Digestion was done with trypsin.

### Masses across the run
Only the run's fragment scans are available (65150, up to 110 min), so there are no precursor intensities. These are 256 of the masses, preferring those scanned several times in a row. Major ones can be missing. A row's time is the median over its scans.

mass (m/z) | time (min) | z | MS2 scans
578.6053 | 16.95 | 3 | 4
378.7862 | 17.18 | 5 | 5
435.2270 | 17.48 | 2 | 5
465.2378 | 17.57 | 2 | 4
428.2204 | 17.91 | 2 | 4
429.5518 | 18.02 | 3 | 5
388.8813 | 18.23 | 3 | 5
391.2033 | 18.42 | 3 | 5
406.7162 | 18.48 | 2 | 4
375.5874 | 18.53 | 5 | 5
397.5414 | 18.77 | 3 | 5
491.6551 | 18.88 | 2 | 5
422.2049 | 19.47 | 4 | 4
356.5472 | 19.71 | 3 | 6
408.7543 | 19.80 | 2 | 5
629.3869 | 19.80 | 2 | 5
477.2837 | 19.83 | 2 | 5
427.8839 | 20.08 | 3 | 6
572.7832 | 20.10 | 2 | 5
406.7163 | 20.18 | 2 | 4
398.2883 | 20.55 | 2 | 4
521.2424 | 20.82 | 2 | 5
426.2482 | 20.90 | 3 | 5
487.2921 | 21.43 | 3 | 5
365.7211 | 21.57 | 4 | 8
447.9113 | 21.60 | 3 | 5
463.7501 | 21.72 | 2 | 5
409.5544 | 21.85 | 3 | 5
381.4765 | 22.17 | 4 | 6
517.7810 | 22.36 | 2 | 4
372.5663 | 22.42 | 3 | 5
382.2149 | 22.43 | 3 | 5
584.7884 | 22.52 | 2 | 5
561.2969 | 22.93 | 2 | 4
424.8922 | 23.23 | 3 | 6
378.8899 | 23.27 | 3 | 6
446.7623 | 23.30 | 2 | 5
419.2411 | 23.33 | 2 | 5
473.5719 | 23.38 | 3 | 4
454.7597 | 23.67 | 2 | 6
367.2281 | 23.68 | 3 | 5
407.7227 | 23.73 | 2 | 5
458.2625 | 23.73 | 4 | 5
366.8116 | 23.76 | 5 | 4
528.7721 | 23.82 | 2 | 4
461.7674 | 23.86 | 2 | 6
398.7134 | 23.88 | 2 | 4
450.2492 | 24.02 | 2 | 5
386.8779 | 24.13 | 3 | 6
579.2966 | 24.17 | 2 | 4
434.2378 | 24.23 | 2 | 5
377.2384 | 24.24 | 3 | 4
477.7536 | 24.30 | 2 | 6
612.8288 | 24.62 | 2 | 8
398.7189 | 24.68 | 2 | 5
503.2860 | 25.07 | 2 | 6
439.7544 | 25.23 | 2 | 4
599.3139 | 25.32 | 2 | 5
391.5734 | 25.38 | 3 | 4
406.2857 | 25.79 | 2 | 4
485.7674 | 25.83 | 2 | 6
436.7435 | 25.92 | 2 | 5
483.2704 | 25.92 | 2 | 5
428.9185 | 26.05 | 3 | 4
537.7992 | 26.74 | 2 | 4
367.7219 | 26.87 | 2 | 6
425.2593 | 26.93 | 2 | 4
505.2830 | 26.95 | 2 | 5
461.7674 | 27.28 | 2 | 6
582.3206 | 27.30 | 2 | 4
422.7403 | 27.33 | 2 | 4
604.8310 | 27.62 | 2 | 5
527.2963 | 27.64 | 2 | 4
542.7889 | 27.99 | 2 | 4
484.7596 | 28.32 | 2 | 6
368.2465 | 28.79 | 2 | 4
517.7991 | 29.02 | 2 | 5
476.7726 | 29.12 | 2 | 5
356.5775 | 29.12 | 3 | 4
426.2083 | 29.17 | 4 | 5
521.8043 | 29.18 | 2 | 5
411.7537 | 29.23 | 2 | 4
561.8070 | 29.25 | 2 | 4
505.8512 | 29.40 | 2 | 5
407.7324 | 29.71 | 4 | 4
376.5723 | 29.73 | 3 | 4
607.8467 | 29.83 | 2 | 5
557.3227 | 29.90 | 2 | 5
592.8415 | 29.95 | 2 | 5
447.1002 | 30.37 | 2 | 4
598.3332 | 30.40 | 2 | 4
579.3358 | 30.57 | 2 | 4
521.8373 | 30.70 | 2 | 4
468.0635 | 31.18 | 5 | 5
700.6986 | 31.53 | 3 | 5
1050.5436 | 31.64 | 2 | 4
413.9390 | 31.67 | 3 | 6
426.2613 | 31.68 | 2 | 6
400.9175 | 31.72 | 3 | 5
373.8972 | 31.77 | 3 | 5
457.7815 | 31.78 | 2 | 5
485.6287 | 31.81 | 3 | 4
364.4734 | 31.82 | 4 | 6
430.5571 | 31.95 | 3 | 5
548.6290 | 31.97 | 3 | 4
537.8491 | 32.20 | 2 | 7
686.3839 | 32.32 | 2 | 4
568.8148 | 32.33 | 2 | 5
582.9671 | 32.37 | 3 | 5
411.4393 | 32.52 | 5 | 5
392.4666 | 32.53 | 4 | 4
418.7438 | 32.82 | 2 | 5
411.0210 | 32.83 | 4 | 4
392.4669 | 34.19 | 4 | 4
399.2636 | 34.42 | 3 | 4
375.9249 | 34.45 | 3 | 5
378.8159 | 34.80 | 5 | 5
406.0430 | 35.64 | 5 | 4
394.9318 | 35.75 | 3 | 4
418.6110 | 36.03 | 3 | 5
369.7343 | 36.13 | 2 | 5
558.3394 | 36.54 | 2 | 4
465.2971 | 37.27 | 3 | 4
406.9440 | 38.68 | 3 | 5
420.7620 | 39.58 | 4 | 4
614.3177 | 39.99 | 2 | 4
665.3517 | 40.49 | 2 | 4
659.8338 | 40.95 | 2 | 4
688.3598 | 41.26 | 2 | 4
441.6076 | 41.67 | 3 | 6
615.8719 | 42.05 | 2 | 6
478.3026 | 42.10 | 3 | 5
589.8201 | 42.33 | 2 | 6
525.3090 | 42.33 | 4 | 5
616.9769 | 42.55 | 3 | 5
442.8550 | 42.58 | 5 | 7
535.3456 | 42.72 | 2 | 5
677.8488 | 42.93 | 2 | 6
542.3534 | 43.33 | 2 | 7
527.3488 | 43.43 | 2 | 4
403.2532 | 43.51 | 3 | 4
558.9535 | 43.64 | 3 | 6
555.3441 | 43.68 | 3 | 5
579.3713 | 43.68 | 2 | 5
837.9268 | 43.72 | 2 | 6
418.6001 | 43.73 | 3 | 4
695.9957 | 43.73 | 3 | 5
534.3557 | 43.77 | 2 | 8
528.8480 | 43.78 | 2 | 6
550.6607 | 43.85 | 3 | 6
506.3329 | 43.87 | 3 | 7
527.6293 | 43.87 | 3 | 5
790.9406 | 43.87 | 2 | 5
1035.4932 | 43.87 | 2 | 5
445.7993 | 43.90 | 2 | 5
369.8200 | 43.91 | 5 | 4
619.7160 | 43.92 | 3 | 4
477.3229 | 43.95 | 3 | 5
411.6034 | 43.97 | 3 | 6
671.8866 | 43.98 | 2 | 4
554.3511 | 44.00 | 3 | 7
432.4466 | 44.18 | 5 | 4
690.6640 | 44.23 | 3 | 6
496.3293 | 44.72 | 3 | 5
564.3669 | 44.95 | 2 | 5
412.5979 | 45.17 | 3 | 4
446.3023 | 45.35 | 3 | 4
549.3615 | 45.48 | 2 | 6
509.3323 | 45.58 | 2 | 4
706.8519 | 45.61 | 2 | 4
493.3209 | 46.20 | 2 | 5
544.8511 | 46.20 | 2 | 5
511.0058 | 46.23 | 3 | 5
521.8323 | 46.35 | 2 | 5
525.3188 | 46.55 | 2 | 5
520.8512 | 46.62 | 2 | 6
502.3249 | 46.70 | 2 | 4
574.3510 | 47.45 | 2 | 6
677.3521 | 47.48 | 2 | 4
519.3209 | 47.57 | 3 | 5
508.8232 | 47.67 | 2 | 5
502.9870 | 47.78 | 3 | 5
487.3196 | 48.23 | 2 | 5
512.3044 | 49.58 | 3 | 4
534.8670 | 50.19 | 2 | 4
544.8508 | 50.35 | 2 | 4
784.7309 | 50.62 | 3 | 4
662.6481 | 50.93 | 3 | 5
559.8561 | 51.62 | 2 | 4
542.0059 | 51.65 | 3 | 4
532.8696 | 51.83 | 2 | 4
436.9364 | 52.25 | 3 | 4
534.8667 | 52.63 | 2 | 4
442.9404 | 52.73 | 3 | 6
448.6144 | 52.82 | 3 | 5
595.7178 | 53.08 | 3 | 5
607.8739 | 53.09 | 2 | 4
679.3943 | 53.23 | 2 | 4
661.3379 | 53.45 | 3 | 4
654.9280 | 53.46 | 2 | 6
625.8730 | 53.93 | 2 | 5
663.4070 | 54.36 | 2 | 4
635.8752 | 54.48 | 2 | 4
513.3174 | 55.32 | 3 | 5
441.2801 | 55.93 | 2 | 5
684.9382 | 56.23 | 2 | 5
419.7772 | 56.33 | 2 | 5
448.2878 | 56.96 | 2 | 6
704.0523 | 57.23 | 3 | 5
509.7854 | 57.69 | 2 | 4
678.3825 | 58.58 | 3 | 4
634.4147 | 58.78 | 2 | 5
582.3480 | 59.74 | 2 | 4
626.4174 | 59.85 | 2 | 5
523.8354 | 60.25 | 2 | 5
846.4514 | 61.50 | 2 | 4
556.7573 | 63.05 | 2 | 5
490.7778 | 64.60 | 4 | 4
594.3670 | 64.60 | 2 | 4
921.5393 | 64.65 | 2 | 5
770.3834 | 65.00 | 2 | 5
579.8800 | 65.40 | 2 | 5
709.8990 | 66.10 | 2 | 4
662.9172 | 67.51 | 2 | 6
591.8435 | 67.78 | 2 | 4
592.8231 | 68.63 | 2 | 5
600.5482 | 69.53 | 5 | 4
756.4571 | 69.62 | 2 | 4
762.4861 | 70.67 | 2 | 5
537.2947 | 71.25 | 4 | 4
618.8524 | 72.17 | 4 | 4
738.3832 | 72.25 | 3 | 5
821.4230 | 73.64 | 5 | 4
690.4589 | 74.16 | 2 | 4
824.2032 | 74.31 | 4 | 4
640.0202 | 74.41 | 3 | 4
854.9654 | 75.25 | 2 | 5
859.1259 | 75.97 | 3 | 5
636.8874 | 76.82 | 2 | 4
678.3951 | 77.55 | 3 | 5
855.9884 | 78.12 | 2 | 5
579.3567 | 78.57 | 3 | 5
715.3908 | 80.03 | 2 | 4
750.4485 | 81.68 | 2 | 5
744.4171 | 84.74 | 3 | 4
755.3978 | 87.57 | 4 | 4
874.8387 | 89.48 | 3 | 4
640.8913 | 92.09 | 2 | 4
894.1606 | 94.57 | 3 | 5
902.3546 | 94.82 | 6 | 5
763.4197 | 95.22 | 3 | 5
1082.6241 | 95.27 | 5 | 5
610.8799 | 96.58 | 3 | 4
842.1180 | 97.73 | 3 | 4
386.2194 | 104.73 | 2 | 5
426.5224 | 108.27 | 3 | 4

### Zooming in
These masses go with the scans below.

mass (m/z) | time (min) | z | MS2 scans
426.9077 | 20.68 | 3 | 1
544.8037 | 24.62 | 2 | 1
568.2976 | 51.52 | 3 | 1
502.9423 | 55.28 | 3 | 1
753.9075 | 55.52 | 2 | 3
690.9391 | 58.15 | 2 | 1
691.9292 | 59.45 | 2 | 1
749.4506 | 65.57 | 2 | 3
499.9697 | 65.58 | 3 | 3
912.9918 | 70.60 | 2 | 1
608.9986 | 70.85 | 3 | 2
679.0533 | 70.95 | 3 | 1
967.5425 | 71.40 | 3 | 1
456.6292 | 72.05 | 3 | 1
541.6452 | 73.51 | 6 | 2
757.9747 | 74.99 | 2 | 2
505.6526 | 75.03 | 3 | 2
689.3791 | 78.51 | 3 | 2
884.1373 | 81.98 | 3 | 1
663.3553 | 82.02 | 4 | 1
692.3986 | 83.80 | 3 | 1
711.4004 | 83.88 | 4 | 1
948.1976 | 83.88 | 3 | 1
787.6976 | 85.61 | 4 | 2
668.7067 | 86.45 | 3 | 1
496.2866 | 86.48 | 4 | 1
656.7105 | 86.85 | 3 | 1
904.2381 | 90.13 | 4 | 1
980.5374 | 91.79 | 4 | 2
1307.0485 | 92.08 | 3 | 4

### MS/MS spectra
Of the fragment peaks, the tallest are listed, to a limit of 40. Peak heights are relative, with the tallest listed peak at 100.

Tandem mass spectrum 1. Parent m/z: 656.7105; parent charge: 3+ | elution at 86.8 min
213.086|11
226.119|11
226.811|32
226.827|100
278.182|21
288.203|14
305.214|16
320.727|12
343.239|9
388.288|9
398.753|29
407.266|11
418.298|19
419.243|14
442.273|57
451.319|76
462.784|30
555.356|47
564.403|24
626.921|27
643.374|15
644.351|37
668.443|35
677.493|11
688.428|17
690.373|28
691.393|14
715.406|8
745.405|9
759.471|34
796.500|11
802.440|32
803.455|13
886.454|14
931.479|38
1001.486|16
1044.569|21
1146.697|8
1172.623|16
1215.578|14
Rank 1: (tmtpro)-HLLQQLESNLAELR (high)
Annotation:
278.18 b2++
288.20 y2
305.21 cleaved tag
398.75 b4++
442.27 b1
462.78 b5++
555.36 b2
668.44 b3
715.41 y6
796.50 b4
802.44 y7
931.48 y8
1044.57 y9
1172.62 y10

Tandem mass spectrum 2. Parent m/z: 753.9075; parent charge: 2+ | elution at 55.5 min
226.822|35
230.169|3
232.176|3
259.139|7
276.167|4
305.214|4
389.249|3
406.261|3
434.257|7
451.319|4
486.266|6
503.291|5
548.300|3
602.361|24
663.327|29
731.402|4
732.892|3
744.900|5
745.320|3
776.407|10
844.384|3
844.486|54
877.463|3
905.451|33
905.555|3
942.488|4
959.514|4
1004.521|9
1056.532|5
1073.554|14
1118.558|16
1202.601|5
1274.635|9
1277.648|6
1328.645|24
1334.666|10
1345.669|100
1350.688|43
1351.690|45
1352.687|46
Rank 1: (tmtpro)-ENDLEVNITR (high)
Annotation:
259.14 y2-NH3
276.17 y2
305.21 cleaved tag
389.25 y3
406.26 a1
434.26 b1
486.27 y4-NH3
503.29 y4
548.30 b2
602.36 y5
663.33 b3
731.40 y6
744.90 parent-H2O++
776.41 b4
844.49 y7
905.45 b5
942.49 y8-NH3
959.51 y8
1004.52 b6
1056.53 y9-NH3
1073.55 y9
1118.56 b7

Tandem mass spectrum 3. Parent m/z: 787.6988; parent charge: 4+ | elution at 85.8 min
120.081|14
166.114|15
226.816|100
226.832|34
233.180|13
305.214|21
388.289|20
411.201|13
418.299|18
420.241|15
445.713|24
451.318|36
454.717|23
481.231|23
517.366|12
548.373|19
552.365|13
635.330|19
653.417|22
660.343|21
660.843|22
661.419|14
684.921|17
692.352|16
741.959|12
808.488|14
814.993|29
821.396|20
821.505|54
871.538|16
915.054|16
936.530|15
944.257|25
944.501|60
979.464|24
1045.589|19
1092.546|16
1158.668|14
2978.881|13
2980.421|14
Rank 1: (tmtpro)-N(deam)SQGESALNLSLFLK(tmtpro)DPATTK(tmtpro) (fairly high)
Annotation:
120.08 immonium F
305.21 cleaved tag
420.24 b1
451.32 y1
552.37 y2
635.33 b3
653.42 y3
661.42 internal-LK(tmtpro)D
684.92 y7++
692.35 b4
808.49 internal-FLK(tmtpro)D
814.99 y9++
821.40 b5
821.51 y5
871.54 y10++
915.05 y11++
936.53 y6
979.46 b7
1092.55 b8

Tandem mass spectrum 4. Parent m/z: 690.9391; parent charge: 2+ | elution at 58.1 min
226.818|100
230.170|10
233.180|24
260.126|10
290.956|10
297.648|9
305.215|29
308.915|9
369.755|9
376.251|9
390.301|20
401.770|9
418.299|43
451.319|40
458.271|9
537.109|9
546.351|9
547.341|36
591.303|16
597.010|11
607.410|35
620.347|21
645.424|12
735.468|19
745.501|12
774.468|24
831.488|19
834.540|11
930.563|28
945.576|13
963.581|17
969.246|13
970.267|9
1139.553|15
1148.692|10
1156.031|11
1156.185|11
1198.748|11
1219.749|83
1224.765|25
Rank 1: (tmtpro)-IQ(deam)VQGVK(tmtpro) (high)
Annotation:
305.22 cleaved tag
390.30 a1
418.30 b1
451.32 y1
547.34 b2
607.41 y3
735.47 y4
774.47 b4
831.49 b5
834.54 y5
930.56 b6
963.58 y6

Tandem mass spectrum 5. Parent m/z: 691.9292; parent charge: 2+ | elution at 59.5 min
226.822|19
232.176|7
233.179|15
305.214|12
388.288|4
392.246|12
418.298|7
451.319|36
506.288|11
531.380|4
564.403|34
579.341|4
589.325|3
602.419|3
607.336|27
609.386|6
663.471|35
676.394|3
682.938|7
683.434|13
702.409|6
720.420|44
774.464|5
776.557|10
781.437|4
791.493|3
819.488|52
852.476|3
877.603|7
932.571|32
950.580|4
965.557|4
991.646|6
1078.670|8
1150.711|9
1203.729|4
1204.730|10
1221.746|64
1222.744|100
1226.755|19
Rank 1: (tmtpro)-LLAGDTGK(tmtpro) (fairly high)
Annotation:
305.21 cleaved tag
418.30 b1
451.32 y1
531.38 b2
602.42 b3
609.39 y3
774.46 b5
781.44 y5
852.48 y6
965.56 y7
Probable second peptide in the scan: (tmtpro)-SNTIVLK(tmtpro) (2+, m/z 691.95): b2 506.29, y2 564.40, b3 607.34, y3 663.47, b4 720.42, y4 776.56, b5 819.49, y5 877.60, b6 932.57, y6 991.65

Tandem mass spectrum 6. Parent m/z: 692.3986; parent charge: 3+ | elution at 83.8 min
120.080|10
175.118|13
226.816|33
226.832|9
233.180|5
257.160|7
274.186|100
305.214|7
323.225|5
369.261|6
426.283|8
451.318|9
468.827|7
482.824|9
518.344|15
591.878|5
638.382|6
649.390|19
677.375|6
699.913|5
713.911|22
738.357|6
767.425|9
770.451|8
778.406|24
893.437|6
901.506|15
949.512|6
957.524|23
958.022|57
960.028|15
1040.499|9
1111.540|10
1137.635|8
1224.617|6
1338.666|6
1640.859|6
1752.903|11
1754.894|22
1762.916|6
Rank 1: (tmtpro)-K(tmtpro)NLAFDELFDVR (high)
Annotation:
120.08 immonium F
175.12 y1
257.16 y2-NH3
274.19 y2
305.21 cleaved tag
369.26 b1++
426.28 b2++
482.82 b3++
518.34 b4++
591.88 b5++
649.39 b6++
713.91 b7++
770.45 b8++
778.41 y6
893.44 y7
901.51 b10++
1040.50 y8
1111.54 y9
1224.62 y10
1338.67 y11

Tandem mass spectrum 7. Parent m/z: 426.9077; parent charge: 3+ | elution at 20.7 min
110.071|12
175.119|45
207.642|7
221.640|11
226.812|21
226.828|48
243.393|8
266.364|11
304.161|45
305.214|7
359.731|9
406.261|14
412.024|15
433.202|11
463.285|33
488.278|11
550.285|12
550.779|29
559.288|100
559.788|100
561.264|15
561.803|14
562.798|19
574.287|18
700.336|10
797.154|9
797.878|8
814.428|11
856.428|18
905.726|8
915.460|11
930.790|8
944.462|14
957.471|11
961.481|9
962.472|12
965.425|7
Rank 1: (tmtpro)-TGVRQEER (fairly high)
Annotation:
175.12 y1
304.16 y2
305.21 cleaved tag
359.73 b4++
406.26 b1
433.20 y3
463.29 b2
488.28 b6++
561.26 y4
700.34 y5-NH3
856.43 y7-NH3

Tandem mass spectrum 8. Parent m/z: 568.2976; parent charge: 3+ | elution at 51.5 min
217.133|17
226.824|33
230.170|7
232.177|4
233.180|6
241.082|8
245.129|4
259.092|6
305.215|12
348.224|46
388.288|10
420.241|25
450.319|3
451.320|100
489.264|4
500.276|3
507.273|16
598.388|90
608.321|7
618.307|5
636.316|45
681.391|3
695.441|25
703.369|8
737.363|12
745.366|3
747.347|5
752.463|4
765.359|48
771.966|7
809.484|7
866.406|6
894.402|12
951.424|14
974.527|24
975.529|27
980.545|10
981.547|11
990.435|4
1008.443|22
Rank 1: (tmtpro)-DSEEEGGPFK(tmtpro) (high)
Annotation:
217.13 internal-PF-CO
241.08 internal-EE-H2O
245.13 internal-PF
259.09 internal-EE
305.22 cleaved tag
348.22 y3++
420.24 b1
451.32 y1
489.26 b2-H2O
507.27 b2
598.39 y2
608.32 a3
618.31 b3-H2O
636.32 b3
695.44 y3
737.36 a4
747.35 b4-H2O
752.46 y4
765.36 b4
809.48 y5
866.41 a5
894.40 b5
951.42 b6
990.44 b7-H2O
1008.44 b7

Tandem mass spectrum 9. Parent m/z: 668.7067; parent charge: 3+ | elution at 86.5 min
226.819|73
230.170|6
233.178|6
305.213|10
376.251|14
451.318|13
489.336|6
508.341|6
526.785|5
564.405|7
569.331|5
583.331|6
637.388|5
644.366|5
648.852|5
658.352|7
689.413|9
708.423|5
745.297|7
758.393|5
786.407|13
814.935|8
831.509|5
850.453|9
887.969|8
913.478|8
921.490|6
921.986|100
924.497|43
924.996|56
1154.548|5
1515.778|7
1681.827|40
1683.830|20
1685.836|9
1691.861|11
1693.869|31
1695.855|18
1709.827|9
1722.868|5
Rank 1: not identified

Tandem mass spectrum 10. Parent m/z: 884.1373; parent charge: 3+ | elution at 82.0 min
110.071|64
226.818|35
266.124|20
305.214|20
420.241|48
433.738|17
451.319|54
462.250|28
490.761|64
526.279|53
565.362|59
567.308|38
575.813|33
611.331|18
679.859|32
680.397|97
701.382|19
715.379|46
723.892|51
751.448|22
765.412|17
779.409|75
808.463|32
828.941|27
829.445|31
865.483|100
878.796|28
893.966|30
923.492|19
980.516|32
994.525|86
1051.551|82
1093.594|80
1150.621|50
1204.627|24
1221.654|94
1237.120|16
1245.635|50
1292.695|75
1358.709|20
Rank 1: (tmtpro)-DFLWGGAVAAHQVEGGWNK(tmtpro) (high)
Annotation:
110.07 immonium H
266.12 internal-HQ
305.21 cleaved tag
420.24 b1
451.32 y1
565.36 y2
567.31 b2
611.33 y8++
679.86 y9++
680.40 b3
715.38 b11++
751.45 y3
779.41 b12++
808.46 y4
828.94 b13++
829.45 b13++ isotope
865.48 y5
923.49 b5
980.52 b6
994.53 y6
1051.55 b7
1093.59 y7
1150.62 b8
1204.63 y8-NH3
1221.65 b9
1292.70 b10
1358.71 y9

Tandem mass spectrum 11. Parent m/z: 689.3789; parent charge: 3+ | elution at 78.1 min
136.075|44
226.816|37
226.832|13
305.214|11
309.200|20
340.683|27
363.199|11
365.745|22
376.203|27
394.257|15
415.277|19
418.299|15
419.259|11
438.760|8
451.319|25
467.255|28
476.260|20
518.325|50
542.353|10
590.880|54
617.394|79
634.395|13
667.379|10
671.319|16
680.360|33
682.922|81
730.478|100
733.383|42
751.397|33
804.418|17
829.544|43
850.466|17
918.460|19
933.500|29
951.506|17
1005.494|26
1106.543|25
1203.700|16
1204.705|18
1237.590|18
Rank 1: (tmtpro)-NVVLVMTSNAGALETSR (high)
Annotation:
305.21 cleaved tag
363.20 y3
419.26 b1
518.33 b2
617.39 b3
730.48 b4
733.38 y7
804.42 y8
829.54 b5
918.46 y9
1005.49 y10
1106.54 y11
1237.59 y12
Probable second peptide in the scan: (tmtpro)-LM(ox)DAVTYYLPSPAEK(tmtpro)K(tmtpro) (4+, m/z 689.40): y1 451.32, b3 680.36, b4 751.40, b5 850.47, b6 951.51

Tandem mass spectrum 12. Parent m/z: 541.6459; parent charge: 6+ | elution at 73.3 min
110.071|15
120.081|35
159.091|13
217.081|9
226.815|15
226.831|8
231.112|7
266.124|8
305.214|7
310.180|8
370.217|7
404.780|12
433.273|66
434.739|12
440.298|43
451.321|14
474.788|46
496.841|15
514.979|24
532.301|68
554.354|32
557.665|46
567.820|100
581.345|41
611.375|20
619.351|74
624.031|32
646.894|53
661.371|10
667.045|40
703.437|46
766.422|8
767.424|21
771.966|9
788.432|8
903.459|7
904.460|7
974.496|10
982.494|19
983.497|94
Rank 1: (tmtpro)-K(tmtpro)AAIDNAIHQAQELANGFHRK(tmtpro) (high)
Annotation:
110.07 immonium H
120.08 immonium F
266.12 internal-HQ
305.21 cleaved tag
404.78 b2++
440.30 b3++
451.32 y1
474.79 y5++
496.84 b4++
514.98 b9+++
554.35 b5++
557.67 b10+++
581.35 b11+++
611.38 b6++
624.03 b12+++
646.89 b7++
667.05 b13+++
703.44 b8++
771.97 b9++

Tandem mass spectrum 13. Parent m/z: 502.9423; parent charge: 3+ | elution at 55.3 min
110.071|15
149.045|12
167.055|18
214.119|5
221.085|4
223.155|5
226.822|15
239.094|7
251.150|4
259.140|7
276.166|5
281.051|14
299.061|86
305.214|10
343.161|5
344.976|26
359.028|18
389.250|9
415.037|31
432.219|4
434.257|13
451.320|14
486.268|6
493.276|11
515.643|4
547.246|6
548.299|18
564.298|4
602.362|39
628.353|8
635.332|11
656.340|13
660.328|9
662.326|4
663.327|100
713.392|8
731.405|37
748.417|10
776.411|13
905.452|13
Same neutral mass as scan 2, in a different charge state and at about the same time. Recurring here: that scan's b2, b3, b4, b5, y2, y3, y5 and y6.
Rank 1: (tmtpro)-ENDLEVNITR (high)
Annotation:
214.12 internal-VN
259.14 y2-NH3
276.17 y2
305.21 cleaved tag
343.16 internal-NDL
389.25 y3
434.26 b1
486.27 y4-NH3
548.30 b2
602.36 y5
635.33 a3
663.33 b3
713.39 y6-H2O
731.41 y6
748.42 a4
776.41 b4
905.45 b5

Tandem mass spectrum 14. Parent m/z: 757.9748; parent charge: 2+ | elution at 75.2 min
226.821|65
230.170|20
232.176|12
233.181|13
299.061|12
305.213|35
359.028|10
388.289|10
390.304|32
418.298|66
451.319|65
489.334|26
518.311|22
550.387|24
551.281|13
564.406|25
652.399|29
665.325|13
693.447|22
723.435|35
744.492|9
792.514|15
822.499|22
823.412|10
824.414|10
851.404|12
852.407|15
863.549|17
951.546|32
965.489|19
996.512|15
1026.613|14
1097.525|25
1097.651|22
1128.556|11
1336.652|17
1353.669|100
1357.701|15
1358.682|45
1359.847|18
Rank 1: (tmtpro)-IAYAVELK(tmtpro) (high)
Annotation:
305.21 cleaved tag
390.30 a1
418.30 b1
451.32 y1
489.33 b2
564.41 y2
652.40 b3
693.45 y3
723.44 b4
792.51 y4
822.50 b5
863.55 y5
951.55 b6
1026.61 y6
1097.65 y7

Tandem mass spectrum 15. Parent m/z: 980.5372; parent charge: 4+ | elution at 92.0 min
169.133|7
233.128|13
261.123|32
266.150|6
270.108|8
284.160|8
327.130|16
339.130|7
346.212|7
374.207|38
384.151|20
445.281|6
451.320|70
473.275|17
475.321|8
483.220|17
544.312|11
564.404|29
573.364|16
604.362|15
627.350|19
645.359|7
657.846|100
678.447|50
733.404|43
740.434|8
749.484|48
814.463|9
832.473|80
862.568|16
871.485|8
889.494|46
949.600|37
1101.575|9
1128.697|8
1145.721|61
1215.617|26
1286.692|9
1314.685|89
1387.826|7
Rank 1: (tmtpro)-GIEEVGPN(deam)NVPYIVATITSNSAGGQPVSLANLK(tmtpro) (fairly high); alternatively (tmtpro)-GIEEVGPNN(deam)VPYIVATITSNSAGGQPVSLANLK(tmtpro) (very low)
Annotation for the first candidate:
233.13 internal-PY-CO
261.12 internal-PY
266.15 internal-PVS-H2O
270.11 internal-GPN(deam)
284.16 internal-PVS
327.13 internal-PN(deam)N
374.21 internal-PYI
384.15 internal-GPN(deam)N
451.32 y1
473.28 internal-VPYI
475.32 b2
544.31 internal-PYIVA
564.40 y2
573.36 y8++
604.36 b3
645.36 internal-PYIVAT
678.45 y3
733.40 b4
749.48 y4
814.46 b5-H2O
832.47 b5
862.57 y5
871.49 b6-H2O
889.49 b6
949.60 y6
1101.58 b8
1128.70 y8-NH3
1145.72 y8
1215.62 b9
1286.69 a10
1314.69 b10
1387.83 y11

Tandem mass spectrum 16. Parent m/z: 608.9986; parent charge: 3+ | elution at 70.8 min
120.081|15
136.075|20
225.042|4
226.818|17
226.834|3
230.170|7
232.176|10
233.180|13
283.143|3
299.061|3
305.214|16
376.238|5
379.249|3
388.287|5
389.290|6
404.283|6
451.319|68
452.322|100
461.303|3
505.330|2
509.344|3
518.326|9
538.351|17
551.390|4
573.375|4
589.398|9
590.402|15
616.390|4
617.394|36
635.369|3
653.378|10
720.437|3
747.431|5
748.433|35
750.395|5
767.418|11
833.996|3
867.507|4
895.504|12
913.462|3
Rank 1: (tmtpro)-VGGVMFYNDSK(tmtpro) (high)
Annotation:
120.08 immonium F
136.08 immonium Y
305.21 cleaved tag
404.28 b1
451.32 y1
461.30 b2
518.33 b3
538.35 y2
589.40 a4
617.39 b4
635.37 y3-H2O
653.38 y3
720.44 a5
748.43 b5
750.40 y4-NH3
767.42 y4
867.51 a6
895.50 b6
913.46 y5-NH3

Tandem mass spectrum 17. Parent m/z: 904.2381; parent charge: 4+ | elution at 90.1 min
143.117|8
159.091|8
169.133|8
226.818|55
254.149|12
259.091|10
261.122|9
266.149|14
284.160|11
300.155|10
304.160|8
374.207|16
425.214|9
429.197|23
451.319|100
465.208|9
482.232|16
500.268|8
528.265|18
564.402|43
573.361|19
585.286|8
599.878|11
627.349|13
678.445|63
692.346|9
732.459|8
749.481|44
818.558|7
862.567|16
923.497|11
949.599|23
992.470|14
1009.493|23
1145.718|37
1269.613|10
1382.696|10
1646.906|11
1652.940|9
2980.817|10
Compared with scan 15, this peptide measures about 305.20 Da lighter. Shared peaks include scan 15's y1, y2, y3, y4, y5, y6, y8 and y8++. Moved by the same mass: scan 15's b10 to 1009.49.
Rank 1: GIEEVGPNNVPYIVATITSNSAGGQPVSLANLK(tmtpro) (fairly high)
Annotation:
143.12 a2
254.15 internal-VGP
259.09 internal-EE
261.12 internal-PY
266.15 internal-PVS-H2O
284.16 internal-PVS
300.16 b3
374.21 internal-PYI
425.21 internal-PNNV
429.20 b4
451.32 y1
500.27 a5
528.27 b5
564.40 y2
573.36 y8++
585.29 b6
678.45 y3
732.46 y4-NH3
749.48 y4
862.57 y5
949.60 y6
992.47 b10-NH3
1009.49 b10
1145.72 y8
1269.61 b12
1382.70 b13

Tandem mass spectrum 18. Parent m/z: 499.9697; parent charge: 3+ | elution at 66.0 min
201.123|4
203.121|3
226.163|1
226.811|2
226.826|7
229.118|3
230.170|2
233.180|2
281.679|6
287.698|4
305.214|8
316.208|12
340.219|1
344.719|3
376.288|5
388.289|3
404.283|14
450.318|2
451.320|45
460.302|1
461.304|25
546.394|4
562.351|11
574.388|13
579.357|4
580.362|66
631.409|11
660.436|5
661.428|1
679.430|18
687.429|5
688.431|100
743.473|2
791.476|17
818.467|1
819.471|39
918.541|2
Rank 1: (tmtpro)-VGLGGMVEK(tmtpro) (high)
Annotation:
201.12 internal-VE-CO
226.16 y1++
229.12 internal-VE
281.68 y2-H2O++
305.21 cleaved tag
340.22 y3++
376.29 a1
404.28 b1
451.32 y1
461.30 b2
546.39 a3
562.35 y2-H2O
574.39 b3
580.36 y2
631.41 b4
660.44 a5
679.43 y3
688.43 b5
791.48 a6
819.47 b6
918.54 b7

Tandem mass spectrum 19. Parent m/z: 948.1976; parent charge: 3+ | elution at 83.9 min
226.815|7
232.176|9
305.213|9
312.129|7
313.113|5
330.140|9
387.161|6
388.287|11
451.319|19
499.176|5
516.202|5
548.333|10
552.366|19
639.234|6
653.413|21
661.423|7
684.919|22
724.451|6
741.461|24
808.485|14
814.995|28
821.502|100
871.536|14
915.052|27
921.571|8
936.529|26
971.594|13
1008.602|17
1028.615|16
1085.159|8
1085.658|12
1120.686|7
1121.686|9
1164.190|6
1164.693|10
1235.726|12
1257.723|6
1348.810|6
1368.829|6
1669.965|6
Relative to scan 3, the neutral mass is about 305.20 Da lighter. Recurring here: that scan's y2, y3, y5, y6, y7++, y9++, y10++ and y11++. Shifted by that mass: scan 3's b3 to 330.14, b4 to 387.16, b5 to 516.20.
Rank 1: NSQGESALNLSLFLK(tmtpro)DPATTK(tmtpro) (high)
Annotation:
305.21 cleaved tag
312.13 b3-H2O
313.11 b3-NH3
330.14 b3
387.16 b4
451.32 y1
499.18 b5-NH3
516.20 b5
548.33 internal-K(tmtpro)D
552.37 y2
653.41 y3
661.42 internal-LK(tmtpro)D
684.92 y7++
724.45 y4
741.46 y8++
808.49 internal-FLK(tmtpro)D
815.00 y9++
821.50 y5
871.54 y10++
915.05 y11++
936.53 y6
971.59 y12++
1028.62 y13++
1085.16 y14++
1085.66 y14++ isotope
1120.69 y15++
1164.19 y16++
1164.69 y16++ isotope
1368.83 y7

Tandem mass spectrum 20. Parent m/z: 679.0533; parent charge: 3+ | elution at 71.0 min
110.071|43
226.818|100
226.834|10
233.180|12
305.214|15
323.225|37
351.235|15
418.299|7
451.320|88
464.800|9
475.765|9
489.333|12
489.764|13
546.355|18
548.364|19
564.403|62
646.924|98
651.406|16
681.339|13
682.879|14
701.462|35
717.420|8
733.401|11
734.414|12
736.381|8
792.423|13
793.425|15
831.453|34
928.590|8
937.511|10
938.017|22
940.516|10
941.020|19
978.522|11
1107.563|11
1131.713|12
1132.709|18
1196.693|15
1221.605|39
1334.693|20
Rank 1: (tmtpro)-QISTN(-nh3)FENIHLK(tmtpro) (medium)
Annotation:
110.07 immonium H
305.21 cleaved tag
351.24 y3++
451.32 y1
464.80 y5++
546.36 b2
564.40 y2
701.46 y3
736.38 b10++
793.43 y11-NH3++
831.45 b5
928.59 y5
978.52 b6
1107.56 b7
1221.61 b8
1334.69 b9

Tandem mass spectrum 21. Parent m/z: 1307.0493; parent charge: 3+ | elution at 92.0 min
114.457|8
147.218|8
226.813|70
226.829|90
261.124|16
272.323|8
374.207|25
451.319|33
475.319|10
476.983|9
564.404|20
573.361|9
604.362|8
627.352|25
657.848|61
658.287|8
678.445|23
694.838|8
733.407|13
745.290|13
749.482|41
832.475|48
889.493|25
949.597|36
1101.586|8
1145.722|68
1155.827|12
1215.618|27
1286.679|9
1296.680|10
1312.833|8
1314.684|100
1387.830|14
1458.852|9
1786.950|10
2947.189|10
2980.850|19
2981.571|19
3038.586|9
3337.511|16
The same neutral mass as scan 15, at another charge and at about the same time. The peaks in common include scan 15's y1, y2, y3, y4, y6, y8, y8++ and y11.
Rank 1: (tmtpro)-GIEEVGPN(deam)NVPYIVATITSNSAGGQPVSLANLK(tmtpro) (fairly high); alternatively (tmtpro)-GIEEVGPNN(deam)VPYIVATITSNSAGGQPVSLANLK(tmtpro) (very low)
Annotation for the first candidate:
261.12 internal-PY
374.21 internal-PYI
451.32 y1
475.32 b2
564.40 y2
573.36 y8++
604.36 b3
678.45 y3
733.41 b4
749.48 y4
832.48 b5
889.49 b6
949.60 y6
1145.72 y8
1215.62 b9
1296.68 b10-H2O
1314.68 b10
1387.83 y11
1458.85 y12
1786.95 b14

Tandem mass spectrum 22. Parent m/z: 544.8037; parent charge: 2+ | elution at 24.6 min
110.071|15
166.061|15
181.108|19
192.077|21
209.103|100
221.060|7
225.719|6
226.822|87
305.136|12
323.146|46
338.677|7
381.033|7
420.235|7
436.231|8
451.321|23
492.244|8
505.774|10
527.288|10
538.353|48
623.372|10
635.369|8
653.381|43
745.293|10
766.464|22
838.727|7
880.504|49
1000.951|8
Rank 1: AHNLDSK(tmtpro) (high)
Annotation:
110.07 immonium H
181.11 a2
209.10 b2
305.14 b3-H2O
323.15 b3
436.23 b4
451.32 y1
538.35 y2
635.37 y3-H2O
653.38 y3
766.46 y4
880.50 y5

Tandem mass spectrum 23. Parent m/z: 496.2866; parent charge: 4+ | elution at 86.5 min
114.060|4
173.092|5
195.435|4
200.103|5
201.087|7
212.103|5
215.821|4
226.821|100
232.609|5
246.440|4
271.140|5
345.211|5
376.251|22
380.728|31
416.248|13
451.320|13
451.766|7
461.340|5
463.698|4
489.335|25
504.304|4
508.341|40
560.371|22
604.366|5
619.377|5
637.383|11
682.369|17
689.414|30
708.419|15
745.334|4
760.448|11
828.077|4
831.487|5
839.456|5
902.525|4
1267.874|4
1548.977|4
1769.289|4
Rank 1: (tmtpro)-AIAEAAAQLMAEGK(tmtpro) (high)
Annotation:
173.09 internal-AE-CO
200.10 internal-AQ
201.09 internal-AE
271.14 internal-AAQ
376.25 b1
451.32 y1
461.34 a2
489.34 b2
508.34 y2
560.37 b3
619.38 y3-H2O
637.38 y3
689.41 b4
708.42 y4
760.45 b5
831.49 b6
839.46 y5
902.53 b7

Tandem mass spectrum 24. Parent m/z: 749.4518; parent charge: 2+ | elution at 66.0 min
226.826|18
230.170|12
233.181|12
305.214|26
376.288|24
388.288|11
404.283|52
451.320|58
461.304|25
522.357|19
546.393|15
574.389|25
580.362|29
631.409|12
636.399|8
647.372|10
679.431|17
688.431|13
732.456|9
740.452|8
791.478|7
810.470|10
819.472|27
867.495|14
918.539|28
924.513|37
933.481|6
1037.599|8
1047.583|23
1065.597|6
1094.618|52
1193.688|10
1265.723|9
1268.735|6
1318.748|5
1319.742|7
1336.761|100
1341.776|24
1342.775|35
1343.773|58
Same neutral mass as scan 18, at another charge and at about the same time. Shared peaks include that scan's b3, b4, b5, b6, b7, y1, y2 and y3.
Rank 1: (tmtpro)-VGLGGMVEK(tmtpro) (high)
Annotation:
305.21 cleaved tag
376.29 a1
404.28 b1
451.32 y1
461.30 b2
546.39 a3
574.39 b3
580.36 y2
631.41 b4
679.43 y3
688.43 b5
740.45 parent-H2O++
791.48 a6
810.47 y4
819.47 b6
867.50 y5
918.54 b7
924.51 y6
1037.60 y7
1047.58 b8
1094.62 y8

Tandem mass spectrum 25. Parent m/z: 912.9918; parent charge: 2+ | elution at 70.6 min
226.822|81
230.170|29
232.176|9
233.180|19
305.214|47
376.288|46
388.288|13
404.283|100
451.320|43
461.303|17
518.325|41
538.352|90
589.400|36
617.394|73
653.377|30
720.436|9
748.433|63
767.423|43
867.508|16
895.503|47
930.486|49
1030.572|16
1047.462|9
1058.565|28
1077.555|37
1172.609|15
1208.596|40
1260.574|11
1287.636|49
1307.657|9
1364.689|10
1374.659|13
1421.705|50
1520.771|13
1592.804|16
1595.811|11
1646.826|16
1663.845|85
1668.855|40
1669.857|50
The same neutral mass as scan 16, in a different charge state and at about the same time. Recurring here: that scan's b3, b4, b5, b6, y1, y2, y3 and y4.
Rank 1: (tmtpro)-VGGVMFYNDSK(tmtpro) (high)
Annotation:
305.21 cleaved tag
376.29 a1
404.28 b1
451.32 y1
461.30 b2
518.33 b3
538.35 y2
589.40 a4
617.39 b4
653.38 y3
720.44 a5
748.43 b5
767.42 y4
867.51 a6
895.50 b6
930.49 y5
1030.57 a7
1058.57 b7
1077.56 y6
1172.61 b8
1208.60 y7
1287.64 b9
1307.66 y8
1364.69 y9
1374.66 b10
1421.71 y10

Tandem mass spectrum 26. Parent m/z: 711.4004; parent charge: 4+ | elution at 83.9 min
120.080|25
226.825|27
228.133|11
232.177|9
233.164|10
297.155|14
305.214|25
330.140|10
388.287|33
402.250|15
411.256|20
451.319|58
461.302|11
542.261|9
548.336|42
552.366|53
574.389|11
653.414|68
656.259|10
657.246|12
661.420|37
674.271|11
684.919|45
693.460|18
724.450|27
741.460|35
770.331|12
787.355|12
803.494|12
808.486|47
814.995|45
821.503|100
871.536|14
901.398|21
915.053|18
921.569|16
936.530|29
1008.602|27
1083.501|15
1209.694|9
The same neutral mass as scan 19, in a different charge state and at about the same time. Recurring here: scan 19's y4, y5, y6, y7++, y8++, y9++, y10++ and y11++.
Rank 1: NSQGESALNLSLFLK(tmtpro)DPATTK(tmtpro) (high)
Annotation:
120.08 immonium F
228.13 internal-LN
305.21 cleaved tag
330.14 b3
402.25 y5-H2O++
411.26 y5++
451.32 y1
548.34 internal-K(tmtpro)D
552.37 y2
653.41 y3
656.26 b7-H2O
657.25 b7-NH3
661.42 internal-LK(tmtpro)D
674.27 b7
684.92 y7++
693.46 internal-FLK(tmtpro)
724.45 y4
741.46 y8++
770.33 b8-NH3
787.36 b8
803.49 y5-H2O
808.49 internal-FLK(tmtpro)D
815.00 y9++
821.50 y5
871.54 y10++
901.40 b9
915.05 y11++
936.53 y6
1083.50 b11-H2O

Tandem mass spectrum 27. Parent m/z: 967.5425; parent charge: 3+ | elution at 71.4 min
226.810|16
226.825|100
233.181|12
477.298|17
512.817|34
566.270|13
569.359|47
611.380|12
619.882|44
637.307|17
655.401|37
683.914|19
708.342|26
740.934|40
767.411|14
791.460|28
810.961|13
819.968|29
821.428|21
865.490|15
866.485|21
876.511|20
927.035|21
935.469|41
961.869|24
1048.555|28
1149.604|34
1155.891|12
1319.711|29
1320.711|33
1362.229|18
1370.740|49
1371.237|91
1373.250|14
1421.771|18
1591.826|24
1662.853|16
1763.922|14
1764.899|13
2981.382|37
Rank 1: (tmtpro)-K(tmtpro)SEALTAGNTGLTLNIAANYGGR (high)
Annotation:
477.30 b3++
512.82 b4++
566.27 y5
569.36 b5++
619.88 b6++
637.31 y6
655.40 b7++
683.91 b8++
708.34 y7
740.93 b9++
791.46 b10++
810.96 b11-H2O++
819.97 b11++
821.43 y8
876.51 b12++
927.04 b13++
935.47 y9
961.87 parent-NH3+++
1048.56 y10
1149.60 y11
1319.71 y13
1320.71 y13 isotope
1591.83 y16
1662.85 y17

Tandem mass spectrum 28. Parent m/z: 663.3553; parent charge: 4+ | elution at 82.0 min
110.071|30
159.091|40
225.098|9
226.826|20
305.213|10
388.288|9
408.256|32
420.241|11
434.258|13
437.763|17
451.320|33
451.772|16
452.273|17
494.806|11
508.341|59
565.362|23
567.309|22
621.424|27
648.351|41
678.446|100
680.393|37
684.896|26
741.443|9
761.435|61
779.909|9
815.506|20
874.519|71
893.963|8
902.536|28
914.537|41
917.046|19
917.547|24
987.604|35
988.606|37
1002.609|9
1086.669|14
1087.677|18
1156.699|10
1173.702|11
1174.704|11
Same neutral mass as scan 10, at another charge and at about the same time. Recurring here: scan 10's b1, b2, b3, y1 and y2.
Rank 1: (tmtpro)-DFLWGGAVAAHQVEGGWNK(tmtpro) (fairly high)
Annotation:
110.07 immonium H
159.09 immonium W
305.21 cleaved tag
420.24 b1
451.32 y1
565.36 y2
567.31 b2
680.39 b3
Probable second peptide in the scan: (tmtpro)-EVDLLLVSHGLGK(tmtpro) (3+, m/z 663.41): y2 508.34, y3 621.42, b3 648.35, y4 678.45, b4 761.44, y5 815.51, b5 874.52, y6 902.54, b6 987.60, b7 1086.67, b8 1173.70

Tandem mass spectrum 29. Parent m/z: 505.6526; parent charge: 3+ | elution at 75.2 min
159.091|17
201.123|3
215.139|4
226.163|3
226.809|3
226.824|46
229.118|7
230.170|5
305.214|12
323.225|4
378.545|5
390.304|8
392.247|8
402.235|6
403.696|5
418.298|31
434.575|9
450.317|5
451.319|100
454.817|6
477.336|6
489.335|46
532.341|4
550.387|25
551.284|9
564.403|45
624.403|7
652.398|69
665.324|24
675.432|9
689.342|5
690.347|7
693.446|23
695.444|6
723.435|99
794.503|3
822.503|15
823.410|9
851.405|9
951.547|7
Same neutral mass as scan 14, at another charge and at about the same time. The peaks in common include scan 14's b2, b3, b4, b5, b6, y1, y2 and y3.
Rank 1: (tmtpro)-IAYAVELK(tmtpro) (high)
Annotation:
201.12 internal-VE-CO
226.16 y1++
229.12 internal-VE
305.21 cleaved tag
390.30 a1
418.30 b1
451.32 y1
489.34 b2
564.40 y2
624.40 a3
652.40 b3
675.43 y3-H2O
693.45 y3
695.44 a4
723.44 b4
794.50 a5
822.50 b5
951.55 b6

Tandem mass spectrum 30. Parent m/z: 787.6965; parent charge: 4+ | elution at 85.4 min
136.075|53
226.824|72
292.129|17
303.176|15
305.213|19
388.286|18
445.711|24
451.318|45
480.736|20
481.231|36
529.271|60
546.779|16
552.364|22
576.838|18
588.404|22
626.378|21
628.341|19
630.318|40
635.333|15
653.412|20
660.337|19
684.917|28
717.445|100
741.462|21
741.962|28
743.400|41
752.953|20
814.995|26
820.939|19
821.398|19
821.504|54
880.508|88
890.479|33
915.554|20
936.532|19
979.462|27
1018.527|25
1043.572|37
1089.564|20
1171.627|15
The same precursor as scan 3 and at about the same time. Recurring here: scan 3's b7, y1, y2, y3, y5, y6, y7++ and y9++.
Rank 1: (tmtpro)-N(deam)SQGESALNLSLFLK(tmtpro)DPATTK(tmtpro) (medium); alternatively (tmtpro)-NSQ(deam)GESALNLSLFLK(tmtpro)DPATTK(tmtpro) (very low)
Annotation for the first candidate:
305.21 cleaved tag
451.32 y1
552.36 y2
635.33 b3
653.41 y3
684.92 y7++
741.46 y8++
741.96 y8++ isotope
815.00 y9++
821.40 b5
821.50 y5
936.53 y6
979.46 b7

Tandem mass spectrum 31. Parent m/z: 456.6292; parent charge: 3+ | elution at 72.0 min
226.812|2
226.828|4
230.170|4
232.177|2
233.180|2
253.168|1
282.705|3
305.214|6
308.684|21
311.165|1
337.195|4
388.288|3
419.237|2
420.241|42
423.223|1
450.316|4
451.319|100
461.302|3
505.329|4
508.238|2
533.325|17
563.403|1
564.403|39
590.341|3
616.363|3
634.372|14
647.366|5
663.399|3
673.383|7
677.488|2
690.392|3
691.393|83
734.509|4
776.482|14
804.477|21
Rank 1: (tmtpro)-DITGLIK(tmtpro) (high)
Annotation:
282.71 y2++
305.21 cleaved tag
420.24 b1
451.32 y1
505.33 a2
533.33 b2
564.40 y2
616.36 b3-H2O
634.37 b3
663.40 a4
673.38 b4-H2O
677.49 y3
691.39 b4
734.51 y4
776.48 a5
804.48 b5

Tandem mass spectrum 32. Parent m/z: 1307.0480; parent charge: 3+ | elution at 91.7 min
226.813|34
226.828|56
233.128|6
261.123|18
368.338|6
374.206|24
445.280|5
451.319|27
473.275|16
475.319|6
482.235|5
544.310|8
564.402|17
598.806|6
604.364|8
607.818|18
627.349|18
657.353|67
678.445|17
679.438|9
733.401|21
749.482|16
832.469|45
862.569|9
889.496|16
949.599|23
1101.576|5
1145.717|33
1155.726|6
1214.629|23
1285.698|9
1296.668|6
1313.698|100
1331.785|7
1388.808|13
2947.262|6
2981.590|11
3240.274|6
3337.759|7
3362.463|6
Same neutral mass as scan 15, at another charge and at about the same time. A modification may sit on another residue here, which would move the fragments between the two sites. Recurring here: scan 15's b6, y1, y2, y3, y4, y5, y6 and y8.
Rank 1: (tmtpro)-GIEEVGPNNVPYIVATITSNSAGGQ(deam)PVSLANLK(tmtpro) (fairly high)
Annotation:
233.13 internal-PY-CO
261.12 internal-PY
374.21 internal-PYI
451.32 y1
473.28 internal-VPYI
475.32 b2
544.31 internal-PYIVA
564.40 y2
604.36 b3
678.45 y3
733.40 b4
749.48 y4
832.47 b5
862.57 y5
889.50 b6
949.60 y6
1145.72 y8
1214.63 b9
1285.70 a10
1296.67 b10-NH3
1313.70 b10
1331.79 y10
1388.81 y11

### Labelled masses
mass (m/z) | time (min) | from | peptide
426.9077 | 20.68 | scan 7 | (tmtpro)-TGVRQEER
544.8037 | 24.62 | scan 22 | AHNLDSK(tmtpro)
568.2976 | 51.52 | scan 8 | (tmtpro)-DSEEEGGPFK(tmtpro)
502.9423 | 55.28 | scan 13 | (tmtpro)-ENDLEVNITR
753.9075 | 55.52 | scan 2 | (tmtpro)-ENDLEVNITR
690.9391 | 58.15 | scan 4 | (tmtpro)-IQ(deam)VQGVK(tmtpro)
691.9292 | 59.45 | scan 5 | (tmtpro)-LLAGDTGK(tmtpro)
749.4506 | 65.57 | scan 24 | (tmtpro)-VGLGGMVEK(tmtpro)
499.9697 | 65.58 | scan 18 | (tmtpro)-VGLGGMVEK(tmtpro)
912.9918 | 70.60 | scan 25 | (tmtpro)-VGGVMFYNDSK(tmtpro)
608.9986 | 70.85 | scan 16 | (tmtpro)-VGGVMFYNDSK(tmtpro)
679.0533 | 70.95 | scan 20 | (tmtpro)-QISTN(-nh3)FENIHLK(tmtpro) (uncertain)
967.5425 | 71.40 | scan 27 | (tmtpro)-K(tmtpro)SEALTAGNTGLTLNIAANYGGR
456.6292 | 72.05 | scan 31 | (tmtpro)-DITGLIK(tmtpro)
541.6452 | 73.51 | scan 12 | (tmtpro)-K(tmtpro)AAIDNAIHQAQELANGFHRK(tmtpro)
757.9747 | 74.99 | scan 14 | (tmtpro)-IAYAVELK(tmtpro)
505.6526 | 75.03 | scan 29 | (tmtpro)-IAYAVELK(tmtpro)
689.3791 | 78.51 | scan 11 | (tmtpro)-NVVLVMTSNAGALETSR
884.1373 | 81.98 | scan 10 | (tmtpro)-DFLWGGAVAAHQVEGGWNK(tmtpro)
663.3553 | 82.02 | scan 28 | (tmtpro)-DFLWGGAVAAHQVEGGWNK(tmtpro)
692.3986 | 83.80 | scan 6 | (tmtpro)-K(tmtpro)NLAFDELFDVR
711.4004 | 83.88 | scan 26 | NSQGESALNLSLFLK(tmtpro)DPATTK(tmtpro)
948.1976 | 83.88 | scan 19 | NSQGESALNLSLFLK(tmtpro)DPATTK(tmtpro)
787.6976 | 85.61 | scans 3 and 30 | (tmtpro)-N(deam)SQGESALNLSLFLK(tmtpro)DPATTK(tmtpro)
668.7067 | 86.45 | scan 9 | not assigned
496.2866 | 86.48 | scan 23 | (tmtpro)-AIAEAAAQLMAEGK(tmtpro)
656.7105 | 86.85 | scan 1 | (tmtpro)-HLLQQLESNLAELR
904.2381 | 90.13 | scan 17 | GIEEVGPNNVPYIVATITSNSAGGQPVSLANLK(tmtpro)
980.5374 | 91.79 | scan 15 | (tmtpro)-GIEEVGPN(deam)NVPYIVATITSNSAGGQPVSLANLK(tmtpro) (site uncertain)
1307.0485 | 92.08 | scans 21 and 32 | (tmtpro)-GIEEVGPNNVPYIVATITSNSAGGQ(deam)PVSLANLK(tmtpro)